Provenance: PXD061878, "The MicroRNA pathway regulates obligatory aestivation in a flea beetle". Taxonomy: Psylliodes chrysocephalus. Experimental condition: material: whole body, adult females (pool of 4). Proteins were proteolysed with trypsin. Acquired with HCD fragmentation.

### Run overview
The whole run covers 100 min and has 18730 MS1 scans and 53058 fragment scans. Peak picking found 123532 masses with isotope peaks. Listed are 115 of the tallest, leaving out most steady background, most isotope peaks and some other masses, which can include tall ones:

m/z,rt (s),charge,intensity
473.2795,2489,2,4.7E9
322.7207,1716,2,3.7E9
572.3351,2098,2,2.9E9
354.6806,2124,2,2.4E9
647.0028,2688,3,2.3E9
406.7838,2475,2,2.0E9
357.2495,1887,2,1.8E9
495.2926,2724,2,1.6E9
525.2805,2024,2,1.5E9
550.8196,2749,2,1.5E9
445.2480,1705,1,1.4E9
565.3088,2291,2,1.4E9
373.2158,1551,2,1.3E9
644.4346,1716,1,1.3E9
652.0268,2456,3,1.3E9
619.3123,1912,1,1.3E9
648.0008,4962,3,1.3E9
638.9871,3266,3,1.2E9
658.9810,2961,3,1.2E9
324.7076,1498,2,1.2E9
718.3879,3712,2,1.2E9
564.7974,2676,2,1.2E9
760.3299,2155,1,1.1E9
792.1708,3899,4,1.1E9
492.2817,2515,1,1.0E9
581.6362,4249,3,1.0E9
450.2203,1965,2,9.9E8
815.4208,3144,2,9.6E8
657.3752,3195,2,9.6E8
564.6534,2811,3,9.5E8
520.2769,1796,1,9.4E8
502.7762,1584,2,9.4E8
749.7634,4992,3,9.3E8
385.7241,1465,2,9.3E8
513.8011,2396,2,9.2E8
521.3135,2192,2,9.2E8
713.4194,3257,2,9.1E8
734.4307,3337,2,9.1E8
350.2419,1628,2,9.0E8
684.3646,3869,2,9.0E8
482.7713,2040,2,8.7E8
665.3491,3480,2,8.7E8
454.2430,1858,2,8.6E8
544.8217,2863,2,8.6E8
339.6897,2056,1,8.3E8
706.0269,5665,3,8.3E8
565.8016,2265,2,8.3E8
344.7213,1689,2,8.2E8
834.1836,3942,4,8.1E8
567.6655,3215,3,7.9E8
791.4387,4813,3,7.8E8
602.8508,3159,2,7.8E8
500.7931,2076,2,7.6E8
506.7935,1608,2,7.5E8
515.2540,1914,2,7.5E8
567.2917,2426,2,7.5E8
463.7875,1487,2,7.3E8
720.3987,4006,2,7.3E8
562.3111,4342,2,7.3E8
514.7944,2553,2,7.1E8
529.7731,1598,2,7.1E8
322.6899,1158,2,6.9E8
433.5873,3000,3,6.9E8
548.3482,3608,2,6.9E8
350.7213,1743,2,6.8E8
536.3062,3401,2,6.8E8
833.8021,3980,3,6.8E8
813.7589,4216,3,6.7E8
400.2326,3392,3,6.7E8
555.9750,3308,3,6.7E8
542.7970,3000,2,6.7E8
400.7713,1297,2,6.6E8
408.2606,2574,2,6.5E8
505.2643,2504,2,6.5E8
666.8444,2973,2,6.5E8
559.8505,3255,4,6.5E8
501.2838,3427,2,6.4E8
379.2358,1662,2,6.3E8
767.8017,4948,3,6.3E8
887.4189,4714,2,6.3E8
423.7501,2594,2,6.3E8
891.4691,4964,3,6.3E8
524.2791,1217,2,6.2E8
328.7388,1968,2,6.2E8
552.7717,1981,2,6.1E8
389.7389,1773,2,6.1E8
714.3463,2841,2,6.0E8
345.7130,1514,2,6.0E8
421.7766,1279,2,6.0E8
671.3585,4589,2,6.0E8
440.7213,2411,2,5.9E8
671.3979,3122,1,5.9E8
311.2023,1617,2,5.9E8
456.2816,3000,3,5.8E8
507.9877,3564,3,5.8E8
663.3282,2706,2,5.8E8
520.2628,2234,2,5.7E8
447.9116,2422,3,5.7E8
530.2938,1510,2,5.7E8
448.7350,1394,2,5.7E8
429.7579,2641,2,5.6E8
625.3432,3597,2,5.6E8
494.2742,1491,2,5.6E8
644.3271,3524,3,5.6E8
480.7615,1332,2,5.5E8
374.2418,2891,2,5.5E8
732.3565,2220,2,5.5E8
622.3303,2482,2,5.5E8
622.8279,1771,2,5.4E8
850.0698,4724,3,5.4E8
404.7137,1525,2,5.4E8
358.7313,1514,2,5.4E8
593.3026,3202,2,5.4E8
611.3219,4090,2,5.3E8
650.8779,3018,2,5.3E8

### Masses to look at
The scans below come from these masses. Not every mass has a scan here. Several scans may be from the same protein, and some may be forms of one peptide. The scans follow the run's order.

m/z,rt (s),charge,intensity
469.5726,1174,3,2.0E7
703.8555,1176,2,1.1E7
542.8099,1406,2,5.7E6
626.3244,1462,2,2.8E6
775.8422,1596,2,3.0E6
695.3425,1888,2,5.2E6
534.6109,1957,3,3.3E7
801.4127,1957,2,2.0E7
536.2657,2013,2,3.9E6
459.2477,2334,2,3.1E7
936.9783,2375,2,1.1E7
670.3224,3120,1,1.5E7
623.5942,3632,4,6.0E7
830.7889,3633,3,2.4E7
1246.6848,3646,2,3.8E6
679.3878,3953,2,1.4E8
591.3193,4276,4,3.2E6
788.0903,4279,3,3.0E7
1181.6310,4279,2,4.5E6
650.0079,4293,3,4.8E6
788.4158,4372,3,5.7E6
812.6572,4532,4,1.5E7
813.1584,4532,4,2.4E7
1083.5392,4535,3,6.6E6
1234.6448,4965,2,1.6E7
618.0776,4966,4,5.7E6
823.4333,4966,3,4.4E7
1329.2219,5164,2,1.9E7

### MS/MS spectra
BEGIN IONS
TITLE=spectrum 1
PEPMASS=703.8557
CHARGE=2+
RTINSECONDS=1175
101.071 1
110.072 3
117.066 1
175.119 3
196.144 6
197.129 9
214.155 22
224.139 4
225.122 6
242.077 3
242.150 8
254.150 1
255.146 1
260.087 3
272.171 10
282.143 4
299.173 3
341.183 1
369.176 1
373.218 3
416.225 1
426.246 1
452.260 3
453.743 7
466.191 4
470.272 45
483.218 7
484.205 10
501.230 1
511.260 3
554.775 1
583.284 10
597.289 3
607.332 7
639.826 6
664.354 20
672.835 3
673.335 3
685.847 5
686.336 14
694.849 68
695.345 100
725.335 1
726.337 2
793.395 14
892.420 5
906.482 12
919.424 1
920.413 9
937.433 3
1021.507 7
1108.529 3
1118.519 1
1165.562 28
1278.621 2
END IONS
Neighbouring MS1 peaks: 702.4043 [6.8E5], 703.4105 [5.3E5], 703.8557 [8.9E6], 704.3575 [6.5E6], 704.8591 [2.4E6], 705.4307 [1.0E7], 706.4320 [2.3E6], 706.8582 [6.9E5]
Possible sequences:
  QLGSDLEGHPTPR [very strong, 99%]
Annotated peaks:
ion	m/z
a1	101.071
H immonium	110.072
y1	175.119
a2	214.155
b2-18	224.139
b2-17	225.122
internal GSD-18	242.077
b2	242.150
y2-17	255.146
internal GSD	260.087
y2	272.171
b3-17	282.143
b3	299.173
b4-17	369.176
y3	373.218
y4-18	452.260
y8(2+)	453.743
y4	470.272
b5-18	483.218
b5-17	484.205
b5	501.230
y9(2+)	511.260
y10(2+)	554.775
y11(2+)	583.284
b6-17	597.289
y5	607.332
y12(2+)	639.826
y6	664.354
precursor-18(2+)	694.849
precursor-17(2+)	695.345
b7-17	726.337
y7	793.395
y8	906.482
b9-18	919.424
b9-17	920.413
b9	937.433
y9	1021.507
y10	1108.529
b11-17	1118.519
y11	1165.562

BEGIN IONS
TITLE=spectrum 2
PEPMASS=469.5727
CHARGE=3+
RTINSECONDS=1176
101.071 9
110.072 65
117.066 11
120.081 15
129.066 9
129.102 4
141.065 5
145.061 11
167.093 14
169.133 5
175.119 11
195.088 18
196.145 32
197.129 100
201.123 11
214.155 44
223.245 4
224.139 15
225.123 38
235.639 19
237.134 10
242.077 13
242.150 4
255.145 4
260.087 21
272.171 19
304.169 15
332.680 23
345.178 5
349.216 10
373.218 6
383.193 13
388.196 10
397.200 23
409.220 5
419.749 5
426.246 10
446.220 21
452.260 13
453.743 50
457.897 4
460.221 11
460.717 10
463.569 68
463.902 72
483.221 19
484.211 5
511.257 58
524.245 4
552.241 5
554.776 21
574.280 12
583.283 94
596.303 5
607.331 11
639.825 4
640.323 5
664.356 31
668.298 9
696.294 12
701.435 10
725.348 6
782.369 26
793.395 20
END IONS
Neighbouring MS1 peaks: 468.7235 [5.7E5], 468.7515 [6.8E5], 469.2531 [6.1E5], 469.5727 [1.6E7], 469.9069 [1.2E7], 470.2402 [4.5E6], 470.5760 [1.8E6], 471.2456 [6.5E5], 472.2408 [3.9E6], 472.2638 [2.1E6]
The same neutral mass as scan 1, in a different charge state and at about the same time. Recurring here: that scan's y5, y6, y7, y8(2+), y9(2+), y10(2+), y11(2+) and y12(2+).
Possible sequences:
  QLGSDLEGHPTPR [very strong, 99%]
Annotated peaks:
ion	m/z
a1	101.071
H immonium	110.072
internal GS-28	117.066
internal GS	145.061
internal GH-28	167.093
y1	175.119
internal GH	195.088
a2	214.155
b2-18	224.139
b2-17	225.123
y4(2+)	235.639
internal GSD-18	242.077
b2	242.150
y2-17	255.145
internal GSD	260.087
y2	272.171
y5(2+)	304.169
y6(2+)	332.680
y3	373.218
y7-18(2+)	388.196
y7(2+)	397.200
y4-18	452.260
y8(2+)	453.743
b9-18(2+)	460.221
precursor-18(3+)	463.569
precursor-18(3+) 13C	463.902
b5-18	483.221
y9(2+)	511.257
y10(2+)	554.776
y11-18(2+)	574.280
y11(2+)	583.283
b6-18	596.303
y5	607.331
y12(2+)	639.825
y12(2+) 13C	640.323
y6	664.356
b7-18	725.348
b8-18	782.369
y7	793.395

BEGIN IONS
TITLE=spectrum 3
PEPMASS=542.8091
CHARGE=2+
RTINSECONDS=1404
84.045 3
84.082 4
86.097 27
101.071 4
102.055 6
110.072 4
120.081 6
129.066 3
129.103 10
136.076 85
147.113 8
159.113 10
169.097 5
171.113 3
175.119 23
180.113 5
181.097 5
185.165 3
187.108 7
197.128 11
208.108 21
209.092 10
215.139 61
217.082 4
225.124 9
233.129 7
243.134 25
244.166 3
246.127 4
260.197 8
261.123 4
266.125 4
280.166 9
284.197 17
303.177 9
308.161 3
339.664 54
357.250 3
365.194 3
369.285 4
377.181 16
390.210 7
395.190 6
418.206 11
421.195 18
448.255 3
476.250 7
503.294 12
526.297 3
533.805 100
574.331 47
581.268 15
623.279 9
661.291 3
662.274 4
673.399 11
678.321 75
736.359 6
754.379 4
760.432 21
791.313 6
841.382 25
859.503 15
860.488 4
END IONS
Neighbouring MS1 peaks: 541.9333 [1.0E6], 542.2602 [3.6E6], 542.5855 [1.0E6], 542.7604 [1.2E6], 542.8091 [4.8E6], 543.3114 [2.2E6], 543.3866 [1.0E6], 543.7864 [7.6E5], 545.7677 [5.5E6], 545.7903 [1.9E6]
Possible sequences:
  QPVSVAINTR [very strong, 99%]
Annotated peaks:
ion	m/z
Q-17 immonium	84.045
L/I immonium	86.097
a1	101.071
y1	175.119
b2-18	208.108
b2-17	209.092
internal VAI	284.197
b3-17	308.161
y3	390.210
b4-17	395.190
y4	503.294
precursor-18(2+)	533.805
y5	574.331
y6	673.399
y7	760.432
y8	859.503

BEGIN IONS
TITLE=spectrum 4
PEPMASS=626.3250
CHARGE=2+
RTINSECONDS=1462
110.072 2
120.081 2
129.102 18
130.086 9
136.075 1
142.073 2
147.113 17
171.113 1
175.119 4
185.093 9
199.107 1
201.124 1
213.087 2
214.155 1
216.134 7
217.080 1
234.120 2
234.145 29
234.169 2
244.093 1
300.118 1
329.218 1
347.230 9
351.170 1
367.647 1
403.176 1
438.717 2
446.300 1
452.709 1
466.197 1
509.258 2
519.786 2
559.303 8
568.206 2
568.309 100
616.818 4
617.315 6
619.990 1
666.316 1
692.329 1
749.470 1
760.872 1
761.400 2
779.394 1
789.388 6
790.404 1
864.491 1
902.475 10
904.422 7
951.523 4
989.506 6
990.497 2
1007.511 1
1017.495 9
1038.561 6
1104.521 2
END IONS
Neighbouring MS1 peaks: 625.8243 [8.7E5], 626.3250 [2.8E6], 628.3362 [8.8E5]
Possible sequences:
  DPSSDRFVLSK isolated at M+1 [very strong, 99%]
Annotated peaks:
ion	m/z
F immonium	120.081
y1-18	129.102
y1-17	130.086
y1	147.113
a2	185.093
internal LS	201.124
b2	213.087
y2-18	216.134
y2	234.145
b3	300.118
y3-18	329.218
y3	347.230
b7(2+)	403.176
y4	446.300
b8(2+)	452.709
b9(2+)	509.258
y9(2+)	519.786
y10-18(2+)	559.303
y10(2+)	568.309
precursor-18(2+)	616.818
precursor-17(2+)	617.315
y6	749.470
y7	864.491
b8	904.422
y8	951.523
a9	989.506
b9	1017.495
y9	1038.561
b10	1104.521

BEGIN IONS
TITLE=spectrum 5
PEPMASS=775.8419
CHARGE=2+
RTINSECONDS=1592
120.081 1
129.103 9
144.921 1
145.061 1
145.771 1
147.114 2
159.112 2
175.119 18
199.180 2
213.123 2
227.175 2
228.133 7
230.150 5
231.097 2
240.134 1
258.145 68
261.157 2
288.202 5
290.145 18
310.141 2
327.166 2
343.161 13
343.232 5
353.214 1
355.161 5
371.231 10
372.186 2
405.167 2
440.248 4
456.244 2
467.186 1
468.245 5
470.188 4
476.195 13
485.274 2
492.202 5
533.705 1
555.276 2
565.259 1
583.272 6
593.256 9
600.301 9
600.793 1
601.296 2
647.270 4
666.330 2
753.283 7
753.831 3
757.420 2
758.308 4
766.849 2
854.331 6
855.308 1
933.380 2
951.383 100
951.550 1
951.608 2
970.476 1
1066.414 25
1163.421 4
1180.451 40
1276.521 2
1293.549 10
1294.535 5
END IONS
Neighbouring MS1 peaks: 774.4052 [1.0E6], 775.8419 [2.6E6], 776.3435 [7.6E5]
Possible sequences:
  SGILNDPTC(cam)TSDDR [very strong, 99%]
Annotated peaks:
ion	m/z
b2	145.061
y1	175.119
internal IL-28	199.180
internal IL	227.175
internal LN	228.133
a3	230.150
b3-18	240.134
b3	258.145
y2	290.145
internal LND	343.161
a4	343.232
b4-18	353.214
b4	371.231
y3	405.167
internal ILND	456.244
y8-18(2+)	467.186
b5-17	468.245
y8(2+)	476.195
b5	485.274
y4	492.202
y9(2+)	533.705
b6-17	583.272
y5	593.256
b6	600.301
y11(2+)	647.270
y6	753.283
precursor-18(2+)	766.849
y7	854.331
y8-18	933.380
y8	951.383
y9	1066.414
y10-17	1163.421
y10	1180.451
y11-17	1276.521
y11	1293.549

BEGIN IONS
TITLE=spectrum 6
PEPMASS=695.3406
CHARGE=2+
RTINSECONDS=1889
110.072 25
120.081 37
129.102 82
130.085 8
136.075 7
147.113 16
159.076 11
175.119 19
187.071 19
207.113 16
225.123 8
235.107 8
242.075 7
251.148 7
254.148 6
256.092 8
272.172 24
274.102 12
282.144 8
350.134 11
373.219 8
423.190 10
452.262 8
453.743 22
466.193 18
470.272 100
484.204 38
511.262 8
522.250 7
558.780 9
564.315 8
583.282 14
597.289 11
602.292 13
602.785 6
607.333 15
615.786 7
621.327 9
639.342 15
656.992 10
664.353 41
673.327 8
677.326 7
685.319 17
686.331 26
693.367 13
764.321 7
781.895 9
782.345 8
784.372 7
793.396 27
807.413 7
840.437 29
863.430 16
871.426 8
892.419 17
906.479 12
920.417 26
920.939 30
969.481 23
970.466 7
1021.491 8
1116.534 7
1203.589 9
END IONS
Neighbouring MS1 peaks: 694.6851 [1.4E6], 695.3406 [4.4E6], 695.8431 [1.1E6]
Against scan 2, this peptide measures about 17.03 Da lighter. Shared peaks include that scan's y2, y3, y5, y6, y7, y8(2+), y9(2+) and y11(2+). Shifted by that mass: that scan's b2 to 225.123.
Possible sequences:
  (pyro)-QLGSDLEGHPTPR [very strong, 99%]
Annotated peaks:
ion	m/z
H immonium	110.072
internal EG-28	159.076
y1	175.119
internal EG	187.071
b2-18	207.113
b2	225.123
a3	254.148
y2	272.172
b3	282.144
y3	373.219
y4-18	452.262
y8(2+)	453.743
b5-18	466.193
y4	470.272
b5	484.204
y9(2+)	511.262
y11(2+)	583.282
b6	597.289
y5	607.333
y6	664.353
precursor-18(2+)	686.331
y7	793.396
a9	892.419
y8	906.479
b9	920.417

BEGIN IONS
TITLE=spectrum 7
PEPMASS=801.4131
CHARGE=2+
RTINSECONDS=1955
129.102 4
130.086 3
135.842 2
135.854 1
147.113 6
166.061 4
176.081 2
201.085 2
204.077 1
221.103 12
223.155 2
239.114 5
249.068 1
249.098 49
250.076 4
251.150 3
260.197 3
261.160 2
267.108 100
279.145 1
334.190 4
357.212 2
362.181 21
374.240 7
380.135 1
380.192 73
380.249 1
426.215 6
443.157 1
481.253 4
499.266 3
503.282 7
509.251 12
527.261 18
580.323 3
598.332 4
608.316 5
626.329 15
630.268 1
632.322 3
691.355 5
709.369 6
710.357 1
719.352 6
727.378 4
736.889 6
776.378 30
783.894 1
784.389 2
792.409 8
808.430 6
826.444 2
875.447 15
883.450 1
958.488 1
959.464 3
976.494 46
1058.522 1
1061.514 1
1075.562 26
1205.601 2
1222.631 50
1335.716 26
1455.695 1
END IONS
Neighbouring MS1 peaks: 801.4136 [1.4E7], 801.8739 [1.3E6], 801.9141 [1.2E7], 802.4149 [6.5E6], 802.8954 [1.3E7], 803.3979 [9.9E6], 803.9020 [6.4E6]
Possible sequences:
  EHIFVTVGSEENLK [very strong, 99%]
Annotated peaks:
ion	m/z
y1-18	129.102
y1-17	130.086
y1	147.113
internal HI-28	223.155
a2	239.114
b2-18	249.098
internal HI	251.150
y2	260.197
internal IF	261.160
b2	267.108
y3-17	357.212
b3-18	362.181
y3	374.240
b3	380.192
a4	499.266
y4	503.282
b4-18	509.251
b4	527.261
a5	598.332
b5-18	608.316
b5	626.329
y5	632.322
b6-18	709.369
y6	719.352
b6	727.378
y13(2+)	736.889
y7	776.378
precursor-18(2+)	792.409
b7-18	808.430
b7	826.444
y8	875.447
y9-18	958.488
y9-17	959.464
y9	976.494
y10	1075.562
y11-17	1205.601
y11	1222.631
y12	1335.716

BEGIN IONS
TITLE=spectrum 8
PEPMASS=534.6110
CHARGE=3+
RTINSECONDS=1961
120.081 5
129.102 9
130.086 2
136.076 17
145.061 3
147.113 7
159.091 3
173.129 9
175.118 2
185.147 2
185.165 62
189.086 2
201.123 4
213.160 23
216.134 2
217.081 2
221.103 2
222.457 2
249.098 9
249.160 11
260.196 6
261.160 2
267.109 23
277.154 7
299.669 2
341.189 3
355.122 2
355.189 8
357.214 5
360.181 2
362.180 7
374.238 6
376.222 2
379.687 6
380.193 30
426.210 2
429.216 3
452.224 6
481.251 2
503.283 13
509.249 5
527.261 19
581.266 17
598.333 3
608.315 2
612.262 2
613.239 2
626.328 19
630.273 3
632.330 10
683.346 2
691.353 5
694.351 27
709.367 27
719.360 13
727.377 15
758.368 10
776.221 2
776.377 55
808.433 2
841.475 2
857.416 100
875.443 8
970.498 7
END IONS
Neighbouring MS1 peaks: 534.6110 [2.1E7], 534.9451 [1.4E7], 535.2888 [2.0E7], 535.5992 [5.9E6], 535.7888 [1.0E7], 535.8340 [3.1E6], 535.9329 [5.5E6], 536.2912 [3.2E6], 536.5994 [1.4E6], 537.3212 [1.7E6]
Same neutral mass as scan 7, at another charge and at about the same time. Recurring here: that scan's y1, y2, y3, y4, y5, y6, y7 and y8.
Possible sequences:
  EHIFVTVGSEENLK [very strong, 99%]
Annotated peaks:
ion	m/z
F immonium	120.081
y1-18	129.102
y1-17	130.086
internal GS	145.061
y1	147.113
internal VT-28	173.129
internal SE-28	189.086
internal VT	201.123
internal SE	217.081
b2-18	249.098
y2	260.196
internal IF	261.160
b2	267.109
b6-18(2+)	355.189
y3-17	357.214
y6(2+)	360.181
b3-18	362.180
y3	374.238
y7-18(2+)	379.687
b3	380.193
y4	503.283
b4-18	509.249
b4	527.261
a5	598.333
b5-18	608.315
b5	626.328
y5	632.330
b6-18	709.367
y6	719.360
b6	727.377
y7-18	758.368
y7	776.377
b7-18	808.433
y8	875.443
b9	970.498

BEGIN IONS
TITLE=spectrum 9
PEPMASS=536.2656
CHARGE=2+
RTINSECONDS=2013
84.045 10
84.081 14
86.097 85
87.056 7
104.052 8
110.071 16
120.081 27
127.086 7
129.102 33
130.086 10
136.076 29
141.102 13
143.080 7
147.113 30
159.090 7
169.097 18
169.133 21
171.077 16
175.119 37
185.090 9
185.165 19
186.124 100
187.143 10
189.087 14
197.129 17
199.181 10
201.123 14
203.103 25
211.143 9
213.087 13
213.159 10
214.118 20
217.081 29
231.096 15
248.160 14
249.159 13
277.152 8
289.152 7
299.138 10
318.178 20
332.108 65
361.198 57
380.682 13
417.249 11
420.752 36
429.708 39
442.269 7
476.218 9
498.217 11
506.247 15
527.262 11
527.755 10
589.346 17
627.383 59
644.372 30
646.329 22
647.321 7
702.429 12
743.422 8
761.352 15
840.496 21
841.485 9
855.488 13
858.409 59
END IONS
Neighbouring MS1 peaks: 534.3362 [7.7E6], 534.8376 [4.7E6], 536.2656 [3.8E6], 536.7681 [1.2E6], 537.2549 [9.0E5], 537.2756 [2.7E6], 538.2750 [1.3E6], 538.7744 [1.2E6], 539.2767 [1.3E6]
Possible sequences:
  NVPDAVDWR [very strong, 99%]
Annotated peaks:
ion	m/z
a1	87.056
W immonium	159.090
y1	175.119
a2	186.124
b2	214.118
y2	361.198
y7(2+)	429.708
internal PDAVD	498.217
precursor-18(2+)	527.262
precursor-17(2+)	527.755
y5	646.329
y6	761.352
y7	858.409

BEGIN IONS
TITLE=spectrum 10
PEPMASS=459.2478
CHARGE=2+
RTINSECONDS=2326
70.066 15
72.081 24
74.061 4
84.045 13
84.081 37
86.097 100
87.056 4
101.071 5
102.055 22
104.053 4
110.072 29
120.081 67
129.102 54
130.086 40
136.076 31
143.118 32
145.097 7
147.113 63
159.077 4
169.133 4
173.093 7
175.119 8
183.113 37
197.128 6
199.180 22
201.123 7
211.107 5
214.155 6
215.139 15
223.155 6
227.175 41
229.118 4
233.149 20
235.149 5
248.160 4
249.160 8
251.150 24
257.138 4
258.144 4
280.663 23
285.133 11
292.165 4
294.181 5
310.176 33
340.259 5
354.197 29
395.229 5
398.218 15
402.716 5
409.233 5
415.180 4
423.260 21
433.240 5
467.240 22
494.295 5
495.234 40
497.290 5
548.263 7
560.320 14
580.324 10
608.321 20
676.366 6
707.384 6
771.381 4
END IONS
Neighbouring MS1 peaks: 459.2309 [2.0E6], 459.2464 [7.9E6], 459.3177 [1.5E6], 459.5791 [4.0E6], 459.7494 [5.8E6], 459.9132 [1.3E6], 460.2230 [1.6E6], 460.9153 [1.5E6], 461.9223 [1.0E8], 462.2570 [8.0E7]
Possible sequences:
  (pyro)-QVFHLYK [very strong, 99%]
Annotated peaks:
ion	m/z
V immonium	72.081
a1	84.045
K-17 immonium	84.081
L/I immonium	86.097
Q immonium	101.071
H immonium	110.072
F immonium	120.081
y1-18	129.102
y1-17	130.086
Y immonium	136.076
y1	147.113
a2	183.113
b2	211.107
internal FH-28	257.138
y4(2+)	280.663
internal FH	285.133
y2-18	292.165
y2	310.176
y5(2+)	354.197
y3	423.260
a4	467.240
b4	495.234
y4	560.320
a5	580.324
b5	608.321
y5	707.384
b6	771.381
Probably mixed in: IHFVAEGEVTFK, 3+, precursor 459.58. Ions: b2 251.150, y2 294.181, y3 395.229, b3 398.218, y4 494.295, b4 497.290

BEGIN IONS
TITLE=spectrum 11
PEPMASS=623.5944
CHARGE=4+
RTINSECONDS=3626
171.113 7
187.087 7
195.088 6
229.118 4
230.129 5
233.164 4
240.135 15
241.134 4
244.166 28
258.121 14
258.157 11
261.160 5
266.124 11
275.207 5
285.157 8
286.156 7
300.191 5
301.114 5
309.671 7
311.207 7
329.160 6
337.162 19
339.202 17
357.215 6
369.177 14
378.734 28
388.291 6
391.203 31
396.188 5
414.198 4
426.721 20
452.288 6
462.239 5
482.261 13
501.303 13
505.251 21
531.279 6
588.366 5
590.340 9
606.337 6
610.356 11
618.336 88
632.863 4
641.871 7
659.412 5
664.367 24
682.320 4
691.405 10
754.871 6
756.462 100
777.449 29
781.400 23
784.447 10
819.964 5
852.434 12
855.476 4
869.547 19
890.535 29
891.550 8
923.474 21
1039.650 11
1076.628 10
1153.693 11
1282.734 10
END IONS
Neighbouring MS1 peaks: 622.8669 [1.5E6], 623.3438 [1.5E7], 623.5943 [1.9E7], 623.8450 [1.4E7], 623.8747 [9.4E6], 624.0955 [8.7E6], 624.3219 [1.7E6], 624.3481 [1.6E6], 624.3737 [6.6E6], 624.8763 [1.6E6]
Possible sequences:
  GHAAPALYAAWVENGLIPAAELKK isolated at M+1 [very strong, 99%]
Annotated peaks:
ion	m/z
internal GL	171.113
b2	195.088
internal VE	229.118
internal AAP	240.135
b3	266.124
y2	275.207
internal NGL	285.157
internal WV	286.156
internal ENG	301.114
b7(2+)	309.671
internal AAW	329.160
b4	337.162
internal PAAE	369.177
y7(2+)	378.734
y3	388.291
b8(2+)	391.203
internal ENGL	414.198
b9(2+)	426.721
b10(2+)	462.239
internal PAAEL	482.261
b6	505.251
y5	588.366
a7	590.340
internal PAAELK	610.356
b7	618.336
y12-18(2+)	632.863
y12(2+)	641.871
y6	659.412
y13(2+)	691.405
b15(2+)	754.871
y7	756.462
b8	781.400
y14(2+)	784.447
y15(2+)	819.964
b9	852.434
y16(2+)	855.476
y8	869.547
b10	923.474
y10	1039.650
y11	1153.693
y12	1282.734

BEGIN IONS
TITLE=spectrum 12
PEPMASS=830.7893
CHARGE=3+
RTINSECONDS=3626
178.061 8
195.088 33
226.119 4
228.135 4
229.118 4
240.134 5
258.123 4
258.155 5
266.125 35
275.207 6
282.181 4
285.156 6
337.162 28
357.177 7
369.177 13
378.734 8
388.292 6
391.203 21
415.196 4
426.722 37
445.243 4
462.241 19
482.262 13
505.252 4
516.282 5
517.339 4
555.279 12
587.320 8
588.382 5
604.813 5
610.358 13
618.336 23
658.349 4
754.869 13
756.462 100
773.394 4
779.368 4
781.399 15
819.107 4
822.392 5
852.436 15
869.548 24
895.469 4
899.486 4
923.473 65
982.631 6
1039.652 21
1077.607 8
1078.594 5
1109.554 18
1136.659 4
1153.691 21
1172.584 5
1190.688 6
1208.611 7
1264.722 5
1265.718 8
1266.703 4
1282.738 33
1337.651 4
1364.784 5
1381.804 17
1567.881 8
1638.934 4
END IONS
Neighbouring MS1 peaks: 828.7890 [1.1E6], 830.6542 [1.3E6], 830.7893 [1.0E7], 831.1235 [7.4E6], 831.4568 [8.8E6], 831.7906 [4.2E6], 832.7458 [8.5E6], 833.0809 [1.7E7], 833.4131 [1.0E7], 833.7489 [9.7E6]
Possible sequences:
  GHAAPALYAAWVENGLIPAAELKK [very strong, 99%]
Annotated peaks:
ion	m/z
b2	195.088
internal VE	229.118
internal AAP	240.134
internal AW	258.123
b3	266.125
y2	275.207
internal PAL	282.181
internal NGL	285.156
b4	337.162
internal PAAE	369.177
y7(2+)	378.734
y3	388.292
b8(2+)	391.203
internal WVE	415.196
b9(2+)	426.722
internal PALY	445.243
b10(2+)	462.241
internal PAAEL	482.262
b6	505.252
internal PALYA	516.282
y4	517.339
b11(2+)	555.279
internal PALYAA	587.320
b12(2+)	604.813
internal PAAELK	610.358
b7	618.336
b15(2+)	754.869
y7	756.462
b8	781.399
b9	852.436
y8	869.548
b10	923.473
y9	982.631
y10	1039.652
y20(2+)	1077.607
b11	1109.554
y11-17	1136.659
y11	1153.691
b12	1208.611
y12-18	1264.722
y12-17	1265.718
y12	1282.738
y13-17	1364.784
y13	1381.804
y14	1567.881
y15	1638.934

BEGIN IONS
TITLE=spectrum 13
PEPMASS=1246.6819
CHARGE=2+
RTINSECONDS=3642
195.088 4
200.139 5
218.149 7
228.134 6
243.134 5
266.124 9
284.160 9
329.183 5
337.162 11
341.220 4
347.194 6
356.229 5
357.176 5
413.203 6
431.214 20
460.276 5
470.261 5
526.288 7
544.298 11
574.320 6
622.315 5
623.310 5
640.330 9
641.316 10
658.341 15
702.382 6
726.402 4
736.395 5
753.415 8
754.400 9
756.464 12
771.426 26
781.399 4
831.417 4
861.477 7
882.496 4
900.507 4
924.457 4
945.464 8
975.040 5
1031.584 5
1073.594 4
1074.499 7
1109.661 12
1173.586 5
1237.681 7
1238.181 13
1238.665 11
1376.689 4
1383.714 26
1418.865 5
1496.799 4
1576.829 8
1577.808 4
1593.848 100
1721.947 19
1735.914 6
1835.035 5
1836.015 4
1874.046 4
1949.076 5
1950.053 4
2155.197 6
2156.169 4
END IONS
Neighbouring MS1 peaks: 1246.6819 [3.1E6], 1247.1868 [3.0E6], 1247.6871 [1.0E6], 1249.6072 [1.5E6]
Possible sequences:
  GHAAPALYAAWVENGLIPAAELKK isolated at M+2 [weak, 55%]
  GHAAPALYAAWVEN(deam)GLIPAAELKK isolated at M+1 [very weak, 5%]
Annotated peaks (first sequence):
ion	m/z
b2	195.088
b3	266.124
b4	337.162
y7	756.464
b8	781.399

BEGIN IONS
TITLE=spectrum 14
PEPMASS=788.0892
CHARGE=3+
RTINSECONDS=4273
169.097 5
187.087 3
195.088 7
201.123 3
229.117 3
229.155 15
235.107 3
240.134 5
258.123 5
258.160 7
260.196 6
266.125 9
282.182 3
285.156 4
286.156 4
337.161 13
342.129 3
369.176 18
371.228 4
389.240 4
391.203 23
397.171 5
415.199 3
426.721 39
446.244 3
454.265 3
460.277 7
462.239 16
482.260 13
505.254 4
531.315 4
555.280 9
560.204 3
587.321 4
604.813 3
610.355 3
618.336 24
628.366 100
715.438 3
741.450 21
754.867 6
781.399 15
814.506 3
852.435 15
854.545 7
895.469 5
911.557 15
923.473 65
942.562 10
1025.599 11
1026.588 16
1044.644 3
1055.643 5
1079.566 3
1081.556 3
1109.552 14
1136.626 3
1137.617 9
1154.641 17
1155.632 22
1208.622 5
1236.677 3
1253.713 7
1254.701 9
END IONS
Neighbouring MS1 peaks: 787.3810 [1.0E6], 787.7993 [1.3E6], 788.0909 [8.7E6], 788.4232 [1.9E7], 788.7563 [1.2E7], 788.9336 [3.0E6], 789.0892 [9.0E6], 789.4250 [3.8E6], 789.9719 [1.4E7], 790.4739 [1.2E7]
Against scan 12, this peptide measures about 128.10 Da lighter. The peaks in common include that scan's b9(2+), b10, b10(2+), b11, b11(2+), b12, b12(2+) and b15(2+). Shifted by that mass: that scan's y3 to 260.196 (y2 here), y4 to 389.240 (y3 here), y7 to 628.366 (y6 here), y8 to 741.450 (y7 here), y10 to 911.557 (y9 here).
Possible sequences:
  GHAAPALYAAWVENGLIPAAELK [very strong, 99%]
Annotated peaks:
ion	m/z
internal AP	169.097
b2	195.088
internal VE-28	201.123
internal VE	229.117
internal YA	235.107
internal AAP	240.134
internal AW	258.123
internal WV-28	258.160
y2	260.196
b3	266.125
internal PAL	282.182
internal NGL	285.156
internal WV	286.156
b4	337.161
internal PAAE	369.176
y7(2+)	371.228
y3	389.240
b8(2+)	391.203
internal WVE	415.199
b9(2+)	426.721
y4	460.277
b10(2+)	462.239
internal PAAEL	482.260
b6	505.254
y5	531.315
b11(2+)	555.280
internal PALYAA	587.321
b12(2+)	604.813
y6-18	610.355
b7	618.336
y6	628.366
y7	741.450
b15(2+)	754.867
b8	781.399
b9	852.435
y9	911.557
b10	923.473
y10	1025.599
a11	1081.556
b11	1109.552
y11-18	1136.626
y11-17	1137.617
y11	1154.641
b12	1208.622
y12-17	1236.677
y12	1253.713

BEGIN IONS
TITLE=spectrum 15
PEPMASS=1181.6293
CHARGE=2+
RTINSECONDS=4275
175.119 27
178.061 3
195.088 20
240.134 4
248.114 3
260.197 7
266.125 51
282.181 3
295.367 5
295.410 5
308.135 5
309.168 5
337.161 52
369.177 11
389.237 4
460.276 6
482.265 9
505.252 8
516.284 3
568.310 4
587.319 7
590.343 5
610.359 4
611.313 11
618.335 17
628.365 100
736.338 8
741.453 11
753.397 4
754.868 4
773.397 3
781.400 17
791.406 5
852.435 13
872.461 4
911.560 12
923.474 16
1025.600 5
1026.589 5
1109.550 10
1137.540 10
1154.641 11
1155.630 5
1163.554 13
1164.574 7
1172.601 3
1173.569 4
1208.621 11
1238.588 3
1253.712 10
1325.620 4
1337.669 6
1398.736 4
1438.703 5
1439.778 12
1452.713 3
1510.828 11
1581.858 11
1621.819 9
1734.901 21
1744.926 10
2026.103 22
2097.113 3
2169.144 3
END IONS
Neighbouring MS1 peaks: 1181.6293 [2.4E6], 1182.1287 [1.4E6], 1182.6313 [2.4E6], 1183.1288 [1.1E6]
Same neutral mass as scan 14, in a different charge state and at about the same time. The peaks in common include scan 14's y3, y4, y6, y7, y9, y10, y11 and y12.
Possible sequences:
  GHAAPALYAAWVENGLIPAAELK [very strong, 99%]
Annotated peaks:
ion	m/z
b2	195.088
internal AAP	240.134
b3-18	248.114
y2	260.197
b3	266.125
internal PAL	282.181
a4	309.168
b4	337.161
internal PAAE	369.177
y3	389.237
y4	460.276
b6	505.252
internal PALYA	516.284
internal PALYAA	587.319
a7	590.343
y6-18	610.359
b7	618.335
y6	628.365
y7	741.453
b15(2+)	754.868
b8	781.400
b9	852.435
y9	911.560
b10	923.474
y10	1025.600
b11	1109.550
y11	1154.641
b12	1208.621
y12	1253.712
b13	1337.669
y13	1439.778
y14	1510.828
y15	1581.858
b16	1621.819
b17	1734.901
y16	1744.926
y19	2026.103

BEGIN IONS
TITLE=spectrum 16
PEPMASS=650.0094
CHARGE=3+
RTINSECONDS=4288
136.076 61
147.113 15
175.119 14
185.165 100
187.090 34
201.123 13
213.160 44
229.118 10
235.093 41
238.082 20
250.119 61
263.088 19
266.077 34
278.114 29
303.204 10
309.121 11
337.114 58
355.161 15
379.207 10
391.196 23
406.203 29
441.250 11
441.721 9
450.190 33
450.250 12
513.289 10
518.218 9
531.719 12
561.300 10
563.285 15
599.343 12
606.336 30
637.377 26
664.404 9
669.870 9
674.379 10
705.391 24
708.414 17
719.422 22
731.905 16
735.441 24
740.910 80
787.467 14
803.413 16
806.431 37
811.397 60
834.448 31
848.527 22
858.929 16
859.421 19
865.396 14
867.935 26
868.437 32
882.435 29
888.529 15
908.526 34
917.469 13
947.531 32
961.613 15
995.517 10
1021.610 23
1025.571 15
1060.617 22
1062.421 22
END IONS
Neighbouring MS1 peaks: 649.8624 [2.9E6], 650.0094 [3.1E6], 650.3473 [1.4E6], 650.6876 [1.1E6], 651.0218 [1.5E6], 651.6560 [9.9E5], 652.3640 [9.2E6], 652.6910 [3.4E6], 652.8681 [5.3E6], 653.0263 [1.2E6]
Possible sequences:
  IVEYMNHLIDLGVAGFR isolated at M+1 [very strong, 99%]
Annotated peaks:
ion	m/z
Y immonium	136.076
y1	175.119
a2	185.165
b2	213.160
y3	379.207
y4	450.250
y11(2+)	599.343
y6	606.336
y7	719.422
y14(2+)	803.413
y8	834.448
y15-18(2+)	858.929
y15-17(2+)	859.421
y15(2+)	867.935
y15(2+) 13C	868.437
y16(2+)	917.469
y9	947.531
y10	1060.617

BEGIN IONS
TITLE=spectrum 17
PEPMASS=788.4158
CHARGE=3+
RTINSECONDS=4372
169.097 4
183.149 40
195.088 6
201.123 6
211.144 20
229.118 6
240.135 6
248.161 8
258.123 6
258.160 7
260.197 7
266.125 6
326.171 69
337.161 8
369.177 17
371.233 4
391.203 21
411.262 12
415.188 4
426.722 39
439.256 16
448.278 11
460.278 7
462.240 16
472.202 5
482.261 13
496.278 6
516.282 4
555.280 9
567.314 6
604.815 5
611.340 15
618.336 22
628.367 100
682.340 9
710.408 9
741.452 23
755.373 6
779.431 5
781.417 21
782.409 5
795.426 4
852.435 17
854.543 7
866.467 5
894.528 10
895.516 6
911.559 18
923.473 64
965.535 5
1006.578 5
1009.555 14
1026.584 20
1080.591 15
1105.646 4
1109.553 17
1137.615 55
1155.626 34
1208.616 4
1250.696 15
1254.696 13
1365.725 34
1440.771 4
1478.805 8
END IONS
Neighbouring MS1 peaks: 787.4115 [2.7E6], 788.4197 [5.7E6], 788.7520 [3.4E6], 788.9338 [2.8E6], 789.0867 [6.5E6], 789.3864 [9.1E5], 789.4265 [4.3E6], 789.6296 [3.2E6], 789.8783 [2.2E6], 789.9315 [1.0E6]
Against scan 14, the neutral mass is about 0.98 Da heavier. Recurring here: scan 14's b12, b12(2+), y2, y4, y6, y7, y7(2+) and y9. Moved by the same mass: scan 14's y10 to 1026.584, y11 to 1155.626, y12 to 1254.696.
Possible sequences:
  GHAAPALYAAWVEN(deam)GLIPAAELK [very strong, 98%]
Annotated peaks:
ion	m/z
internal AP	169.097
internal IP-28	183.149
b2	195.088
internal VE-28	201.123
internal IP	211.144
internal VE	229.118
internal AAP	240.135
internal AW	258.123
y2	260.197
b3	266.125
b4	337.161
internal PAAE	369.177
y7(2+)	371.233
b8(2+)	391.203
b9(2+)	426.722
y4	460.278
b10(2+)	462.240
internal PAAEL	482.261
internal PALYA	516.282
b11(2+)	555.280
b12(2+)	604.815
y6-17	611.340
b7	618.336
y6	628.367
y7	741.452
precursor-18(3+)	782.409
b9	852.435
y8	854.543
y9-17	894.528
y9	911.559
b10	923.473
y10-17	1009.555
y10	1026.584
b11	1109.553
y11-18	1137.615
y11	1155.626
b12	1208.616
y12	1254.696
y13	1440.771

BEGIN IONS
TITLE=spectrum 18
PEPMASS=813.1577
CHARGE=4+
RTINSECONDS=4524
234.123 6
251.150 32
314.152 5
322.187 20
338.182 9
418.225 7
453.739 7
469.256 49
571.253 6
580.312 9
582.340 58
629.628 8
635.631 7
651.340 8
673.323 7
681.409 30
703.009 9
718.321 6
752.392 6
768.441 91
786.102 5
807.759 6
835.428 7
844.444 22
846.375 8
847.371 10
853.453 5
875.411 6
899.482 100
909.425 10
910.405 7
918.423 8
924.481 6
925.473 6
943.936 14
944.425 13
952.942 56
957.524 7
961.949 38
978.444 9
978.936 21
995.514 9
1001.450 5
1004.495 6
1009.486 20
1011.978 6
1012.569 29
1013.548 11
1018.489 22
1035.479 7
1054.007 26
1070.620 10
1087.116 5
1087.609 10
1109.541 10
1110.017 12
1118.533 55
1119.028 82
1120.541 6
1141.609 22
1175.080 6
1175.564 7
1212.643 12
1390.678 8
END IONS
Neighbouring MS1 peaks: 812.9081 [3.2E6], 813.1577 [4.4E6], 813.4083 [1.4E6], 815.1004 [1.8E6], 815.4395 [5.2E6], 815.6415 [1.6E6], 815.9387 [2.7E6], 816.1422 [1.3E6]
Possible sequences:
  IHSIEATTAANSGHPSSSSSIAEIMSVLFFR isolated at M+2 [very strong, 99%]
Annotated peaks:
ion	m/z
b2	251.150
y2	322.187
b3	338.182
b8-18(2+)	418.225
b9-18(2+)	453.739
y3	469.256
b5	580.312
y4	582.340
b6	651.340
y5	681.409
b22(3+)	703.009
b7	752.392
y6	768.441
b8-18	835.428
b8	853.453
y7	899.482
b19-18(2+)	909.425
b19(2+)	918.423
b9	924.481
b20-18(2+)	952.942
b20(2+)	961.949
b10	995.514
b21-18(2+)	1009.486
y8	1012.569
b21(2+)	1018.489
b22(2+)	1054.007
b23-17(2+)	1110.017
b23(2+)	1118.533
b23(2+) 13C	1119.028
y9	1141.609
b24(2+)	1175.080
y10	1212.643
b14	1390.678

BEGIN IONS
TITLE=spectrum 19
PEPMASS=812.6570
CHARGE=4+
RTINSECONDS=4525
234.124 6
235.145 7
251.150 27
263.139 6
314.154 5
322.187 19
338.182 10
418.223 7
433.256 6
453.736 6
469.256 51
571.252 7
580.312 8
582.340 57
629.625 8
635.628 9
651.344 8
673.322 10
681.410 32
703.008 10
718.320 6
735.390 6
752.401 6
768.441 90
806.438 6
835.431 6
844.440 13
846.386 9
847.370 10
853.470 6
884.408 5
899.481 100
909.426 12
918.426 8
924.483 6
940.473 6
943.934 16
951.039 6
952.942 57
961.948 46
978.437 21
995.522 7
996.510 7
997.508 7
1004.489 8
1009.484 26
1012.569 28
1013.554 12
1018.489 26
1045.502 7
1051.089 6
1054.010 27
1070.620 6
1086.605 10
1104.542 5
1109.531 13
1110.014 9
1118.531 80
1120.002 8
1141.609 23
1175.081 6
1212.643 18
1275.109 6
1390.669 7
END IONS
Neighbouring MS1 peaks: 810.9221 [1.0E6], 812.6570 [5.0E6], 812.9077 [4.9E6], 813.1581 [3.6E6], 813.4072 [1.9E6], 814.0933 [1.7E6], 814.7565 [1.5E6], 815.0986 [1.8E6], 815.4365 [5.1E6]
Possible sequences:
  IHSIEATTAANSGHPSSSSSIAEIMSVLFFR [very strong, 99%]
Annotated peaks:
ion	m/z
b2	251.150
y2	322.187
b3	338.182
b8-18(2+)	418.223
b4-18	433.256
b9-18(2+)	453.736
y3	469.256
b5	580.312
y4	582.340
b6	651.344
y5	681.410
b22(3+)	703.008
b7	752.401
y6	768.441
b8-18	835.431
y7	899.481
b19-18(2+)	909.426
b19(2+)	918.426
b9	924.483
b20-18(2+)	952.942
b20(2+)	961.948
b10	995.522
b21-18(2+)	1009.484
y8	1012.569
b21(2+)	1018.489
y30(3+)	1045.502
b22(2+)	1054.010
b23-18(2+)	1109.531
b23-17(2+)	1110.014
b23(2+)	1118.531
y9	1141.609
b24(2+)	1175.081
y10	1212.643
b26-18(2+)	1275.109
b14	1390.669

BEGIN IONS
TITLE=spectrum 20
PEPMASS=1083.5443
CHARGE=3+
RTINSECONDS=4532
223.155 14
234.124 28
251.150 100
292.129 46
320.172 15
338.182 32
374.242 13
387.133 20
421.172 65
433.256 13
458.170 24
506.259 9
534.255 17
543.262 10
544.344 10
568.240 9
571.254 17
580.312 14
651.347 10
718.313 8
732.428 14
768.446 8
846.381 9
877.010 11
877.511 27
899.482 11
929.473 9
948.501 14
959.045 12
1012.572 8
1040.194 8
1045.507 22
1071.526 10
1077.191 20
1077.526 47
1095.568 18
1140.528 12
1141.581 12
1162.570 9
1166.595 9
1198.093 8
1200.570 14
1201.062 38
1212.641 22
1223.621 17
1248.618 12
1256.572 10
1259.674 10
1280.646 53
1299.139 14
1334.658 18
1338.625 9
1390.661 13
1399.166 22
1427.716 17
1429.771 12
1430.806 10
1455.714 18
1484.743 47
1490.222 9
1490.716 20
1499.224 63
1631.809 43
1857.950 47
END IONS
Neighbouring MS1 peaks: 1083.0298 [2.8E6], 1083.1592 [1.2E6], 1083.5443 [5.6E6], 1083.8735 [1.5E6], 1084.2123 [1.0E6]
Possible sequences:
  IHSIEATTAANSGHPSSSSSIAEIMSVLFFR isolated at M+1 [strong, 90%]
Annotated peaks:
ion	m/z
a2	223.155
b2	251.150
b3-18	320.172
b3	338.182
b4-18	433.256
b5	580.312
b6	651.347
y6	768.446
y7	899.482
y17(2+)	929.473
y8	1012.572
b22-17(2+)	1045.507
precursor-18(3+)	1077.191
precursor-17(3+)	1077.526
y22(2+)	1162.570
y23(2+)	1198.093
y10	1212.641
y24(2+)	1248.618
y25(2+)	1299.139
y26(2+)	1334.658
b14	1390.661
y27(2+)	1399.166
y28(2+)	1455.714
y29-18(2+)	1490.222
y29-17(2+)	1490.716
y29(2+)	1499.224
y17	1857.950

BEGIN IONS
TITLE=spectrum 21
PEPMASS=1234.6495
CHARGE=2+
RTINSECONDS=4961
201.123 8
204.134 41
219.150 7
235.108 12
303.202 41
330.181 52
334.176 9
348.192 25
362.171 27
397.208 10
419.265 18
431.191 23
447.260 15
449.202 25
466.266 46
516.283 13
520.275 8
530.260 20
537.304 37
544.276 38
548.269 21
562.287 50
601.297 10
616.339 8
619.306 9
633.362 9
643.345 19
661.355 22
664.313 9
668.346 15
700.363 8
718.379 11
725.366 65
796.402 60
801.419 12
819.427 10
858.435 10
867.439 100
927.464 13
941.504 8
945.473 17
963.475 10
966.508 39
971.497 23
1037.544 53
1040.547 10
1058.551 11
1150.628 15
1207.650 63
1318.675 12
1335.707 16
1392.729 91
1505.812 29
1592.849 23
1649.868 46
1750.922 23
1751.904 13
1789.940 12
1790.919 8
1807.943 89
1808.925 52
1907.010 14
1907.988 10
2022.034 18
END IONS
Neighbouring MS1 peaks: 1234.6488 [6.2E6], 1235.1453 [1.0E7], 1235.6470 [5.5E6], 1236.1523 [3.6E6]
Possible sequences:
  LSFVDVGTGSLGQGLAVAAGMAYVGK [very strong, 99%]
Annotated peaks:
ion	m/z
b2	201.123
y2	204.134
internal SF	235.108
y3	303.202
b3-18	330.181
internal SFV	334.176
b3	348.192
internal FVD	362.171
a4	419.265
b4	447.260
internal SFVD	449.202
y4	466.266
y5-17	520.275
y5	537.304
b5-18	544.276
b5	562.287
a6	633.362
b6-18	643.345
b6	661.355
y6	668.346
b7-18	700.363
b7	718.379
y7	725.366
y8	796.402
b8-18	801.419
b8	819.427
b9-18	858.435
y9	867.439
b10-18	945.473
b10	963.475
y10	966.508
y11	1037.544
b11-18	1058.551
y12	1150.628
y13	1207.650
b14	1318.675
y14	1335.707
y15	1392.729
y16	1505.812
y17	1592.849
y18	1649.868
y19	1750.922
y20-18	1789.940
y20-17	1790.919
y20	1807.943
y21	1907.010
y22	2022.034

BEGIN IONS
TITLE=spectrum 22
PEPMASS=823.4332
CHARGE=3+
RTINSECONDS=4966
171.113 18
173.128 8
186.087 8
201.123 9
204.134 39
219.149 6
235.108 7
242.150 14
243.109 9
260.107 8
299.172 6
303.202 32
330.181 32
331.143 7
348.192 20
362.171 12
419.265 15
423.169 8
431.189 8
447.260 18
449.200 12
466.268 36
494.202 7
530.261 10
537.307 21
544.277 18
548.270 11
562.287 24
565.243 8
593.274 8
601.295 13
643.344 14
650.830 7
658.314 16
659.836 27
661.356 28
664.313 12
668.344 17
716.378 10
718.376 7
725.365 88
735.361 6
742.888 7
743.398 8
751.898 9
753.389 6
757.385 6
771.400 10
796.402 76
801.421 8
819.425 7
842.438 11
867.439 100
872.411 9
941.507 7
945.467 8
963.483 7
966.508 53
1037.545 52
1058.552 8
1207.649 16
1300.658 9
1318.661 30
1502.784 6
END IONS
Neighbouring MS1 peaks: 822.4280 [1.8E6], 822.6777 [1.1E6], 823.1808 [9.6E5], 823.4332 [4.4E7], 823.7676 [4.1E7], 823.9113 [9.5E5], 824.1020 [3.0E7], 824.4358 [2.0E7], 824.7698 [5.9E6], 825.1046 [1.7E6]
The same neutral mass as scan 21, in a different charge state and at about the same time. The peaks in common include scan 21's y5, y6, y7, y8, y9, y10, y11 and y13.
Possible sequences:
  LSFVDVGTGSLGQGLAVAAGMAYVGK [very strong, 99%]
Annotated peaks:
ion	m/z
internal LG	171.113
a2	173.128
internal GQ	186.087
b2	201.123
y2	204.134
internal SF	235.108
internal GLA	242.150
internal GQG	243.109
internal AGM	260.107
internal LGQ	299.172
y3	303.202
b3-18	330.181
internal AAGM	331.143
b3	348.192
internal FVD	362.171
a4	419.265
internal GMAY	423.169
b4	447.260
internal SFVD	449.200
y4	466.268
y5	537.307
b5-18	544.277
b5	562.287
b6-18	643.344
b6	661.356
y6	668.344
b7	718.376
y7	725.365
y8	796.402
b8-18	801.421
b8	819.425
y9	867.439
b10-18	945.467
b10	963.483
y10	966.508
y11	1037.545
b11-18	1058.552
y13	1207.649
b14-18	1300.658
b14	1318.661
b16	1502.784

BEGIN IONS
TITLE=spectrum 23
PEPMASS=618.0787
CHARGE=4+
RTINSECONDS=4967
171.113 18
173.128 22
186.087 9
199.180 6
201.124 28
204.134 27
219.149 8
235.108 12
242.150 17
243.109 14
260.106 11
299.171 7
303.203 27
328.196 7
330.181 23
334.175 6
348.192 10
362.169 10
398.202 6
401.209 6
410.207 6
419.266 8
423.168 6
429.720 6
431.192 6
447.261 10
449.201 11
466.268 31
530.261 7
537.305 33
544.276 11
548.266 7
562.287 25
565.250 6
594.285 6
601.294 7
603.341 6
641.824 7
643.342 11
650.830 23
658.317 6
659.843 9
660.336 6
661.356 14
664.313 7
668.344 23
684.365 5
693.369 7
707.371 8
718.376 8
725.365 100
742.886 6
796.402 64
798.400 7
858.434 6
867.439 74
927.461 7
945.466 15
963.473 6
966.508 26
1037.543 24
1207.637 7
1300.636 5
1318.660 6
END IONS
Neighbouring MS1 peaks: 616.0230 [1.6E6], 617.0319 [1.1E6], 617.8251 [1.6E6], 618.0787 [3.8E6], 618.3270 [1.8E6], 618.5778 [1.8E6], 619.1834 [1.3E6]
Possible sequences:
  LSFVDVGTGSLGQGLAVAAGMAYVGK isolated at M+1 [very strong, 99%]
Annotated peaks:
ion	m/z
internal LG	171.113
a2	173.128
internal GQ	186.087
b2	201.124
y2	204.134
internal SF	235.108
internal GLA	242.150
internal GQG	243.109
internal AGM	260.106
internal LGQ	299.171
y3	303.203
b3-18	330.181
internal SFV	334.175
b3	348.192
internal FVD	362.169
a4	419.266
internal GMAY	423.168
b4	447.261
internal SFVD	449.201
y4	466.268
y5	537.305
b5-18	544.276
b5	562.287
b6-18	643.342
y14-17(2+)	659.843
b6	661.356
y6	668.344
b7	718.376
y7	725.365
y8	796.402
b9-18	858.434
y9	867.439
b10-18	945.466
b10	963.473
y10	966.508
y11	1037.543
b14	1318.660

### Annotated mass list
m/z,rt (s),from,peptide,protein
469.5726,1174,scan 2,QLGSDLEGHPTPR,transketolase (A0A9P0DD90)
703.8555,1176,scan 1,QLGSDLEGHPTPR,transketolase (A0A9P0DD90)
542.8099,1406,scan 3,QPVSVAINTR,Uncharacterized protein (A0A9P0G7K0)
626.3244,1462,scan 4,DPSSDRFVLSK isolated at M+1,transketolase (A0A9P0DD90)
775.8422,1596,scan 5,SGILNDPTC(cam)TSDDR,Uncharacterized protein (A0A9P0G7K0)
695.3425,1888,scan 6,(pyro)-QLGSDLEGHPTPR,transketolase (A0A9P0DD90)
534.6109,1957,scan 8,EHIFVTVGSEENLK,Uncharacterized protein (A0A9P0G7K0)
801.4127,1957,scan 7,EHIFVTVGSEENLK,Uncharacterized protein (A0A9P0G7K0)
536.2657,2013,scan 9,NVPDAVDWR,Uncharacterized protein (A0A9P0G7K0)
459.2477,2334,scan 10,(pyro)-QVFHLYK,Uncharacterized protein (A0A9P0G7K0)
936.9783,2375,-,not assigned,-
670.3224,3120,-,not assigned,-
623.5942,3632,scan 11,GHAAPALYAAWVENGLIPAAELKK isolated at M+1,transketolase (A0A9P0DD90)
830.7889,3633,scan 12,GHAAPALYAAWVENGLIPAAELKK,transketolase (A0A9P0DD90)
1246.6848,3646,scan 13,GHAAPALYAAWVENGLIPAAELKK isolated at M+2 (uncertain),"transketolase (A0A9P0DD90), if the peptide is right"
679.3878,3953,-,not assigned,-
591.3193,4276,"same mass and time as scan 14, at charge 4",GHAAPALYAAWVENGLIPAAELK,transketolase (A0A9P0DD90)
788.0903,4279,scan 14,GHAAPALYAAWVENGLIPAAELK,transketolase (A0A9P0DD90)
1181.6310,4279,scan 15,GHAAPALYAAWVENGLIPAAELK,transketolase (A0A9P0DD90)
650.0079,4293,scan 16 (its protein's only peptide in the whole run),IVEYMNHLIDLGVAGFR isolated at M+1,Alpha-amylase (A0A9P0GHB7) (rests on one peptide)
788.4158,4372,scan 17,GHAAPALYAAWVEN(deam)GLIPAAELK,transketolase (A0A9P0DD90)
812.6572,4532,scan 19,IHSIEATTAANSGHPSSSSSIAEIMSVLFFR,transketolase (A0A9P0DD90)
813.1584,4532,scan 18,IHSIEATTAANSGHPSSSSSIAEIMSVLFFR isolated at M+2,transketolase (A0A9P0DD90)
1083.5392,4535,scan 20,IHSIEATTAANSGHPSSSSSIAEIMSVLFFR isolated at M+1,transketolase (A0A9P0DD90)
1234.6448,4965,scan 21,LSFVDVGTGSLGQGLAVAAGMAYVGK,transketolase (A0A9P0DD90)
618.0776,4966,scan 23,LSFVDVGTGSLGQGLAVAAGMAYVGK isolated at M+1,transketolase (A0A9P0DD90)
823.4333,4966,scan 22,LSFVDVGTGSLGQGLAVAAGMAYVGK,transketolase (A0A9P0DD90)
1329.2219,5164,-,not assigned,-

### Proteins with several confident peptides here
- Scans 1, 2, 4, 6, 11, 12, 14, 15, 17, 18, 19, 20, 21, 22 and 23: 6 peptides of transketolase (PSYICH_LOCUS14143, A0A9P0DD90). These scans cover residues 20-50, 61-95 and 98-136 of its 621 residues. Scan 13 may belong here too.
- Scans 3, 5, 7, 8, 9 and 10: 5 peptides of Uncharacterized protein (PSYICH_LOCUS2108, A0A9P0G7K0). These scans cover residues 112-120, 224-237 and 243-273 of its 330 residues.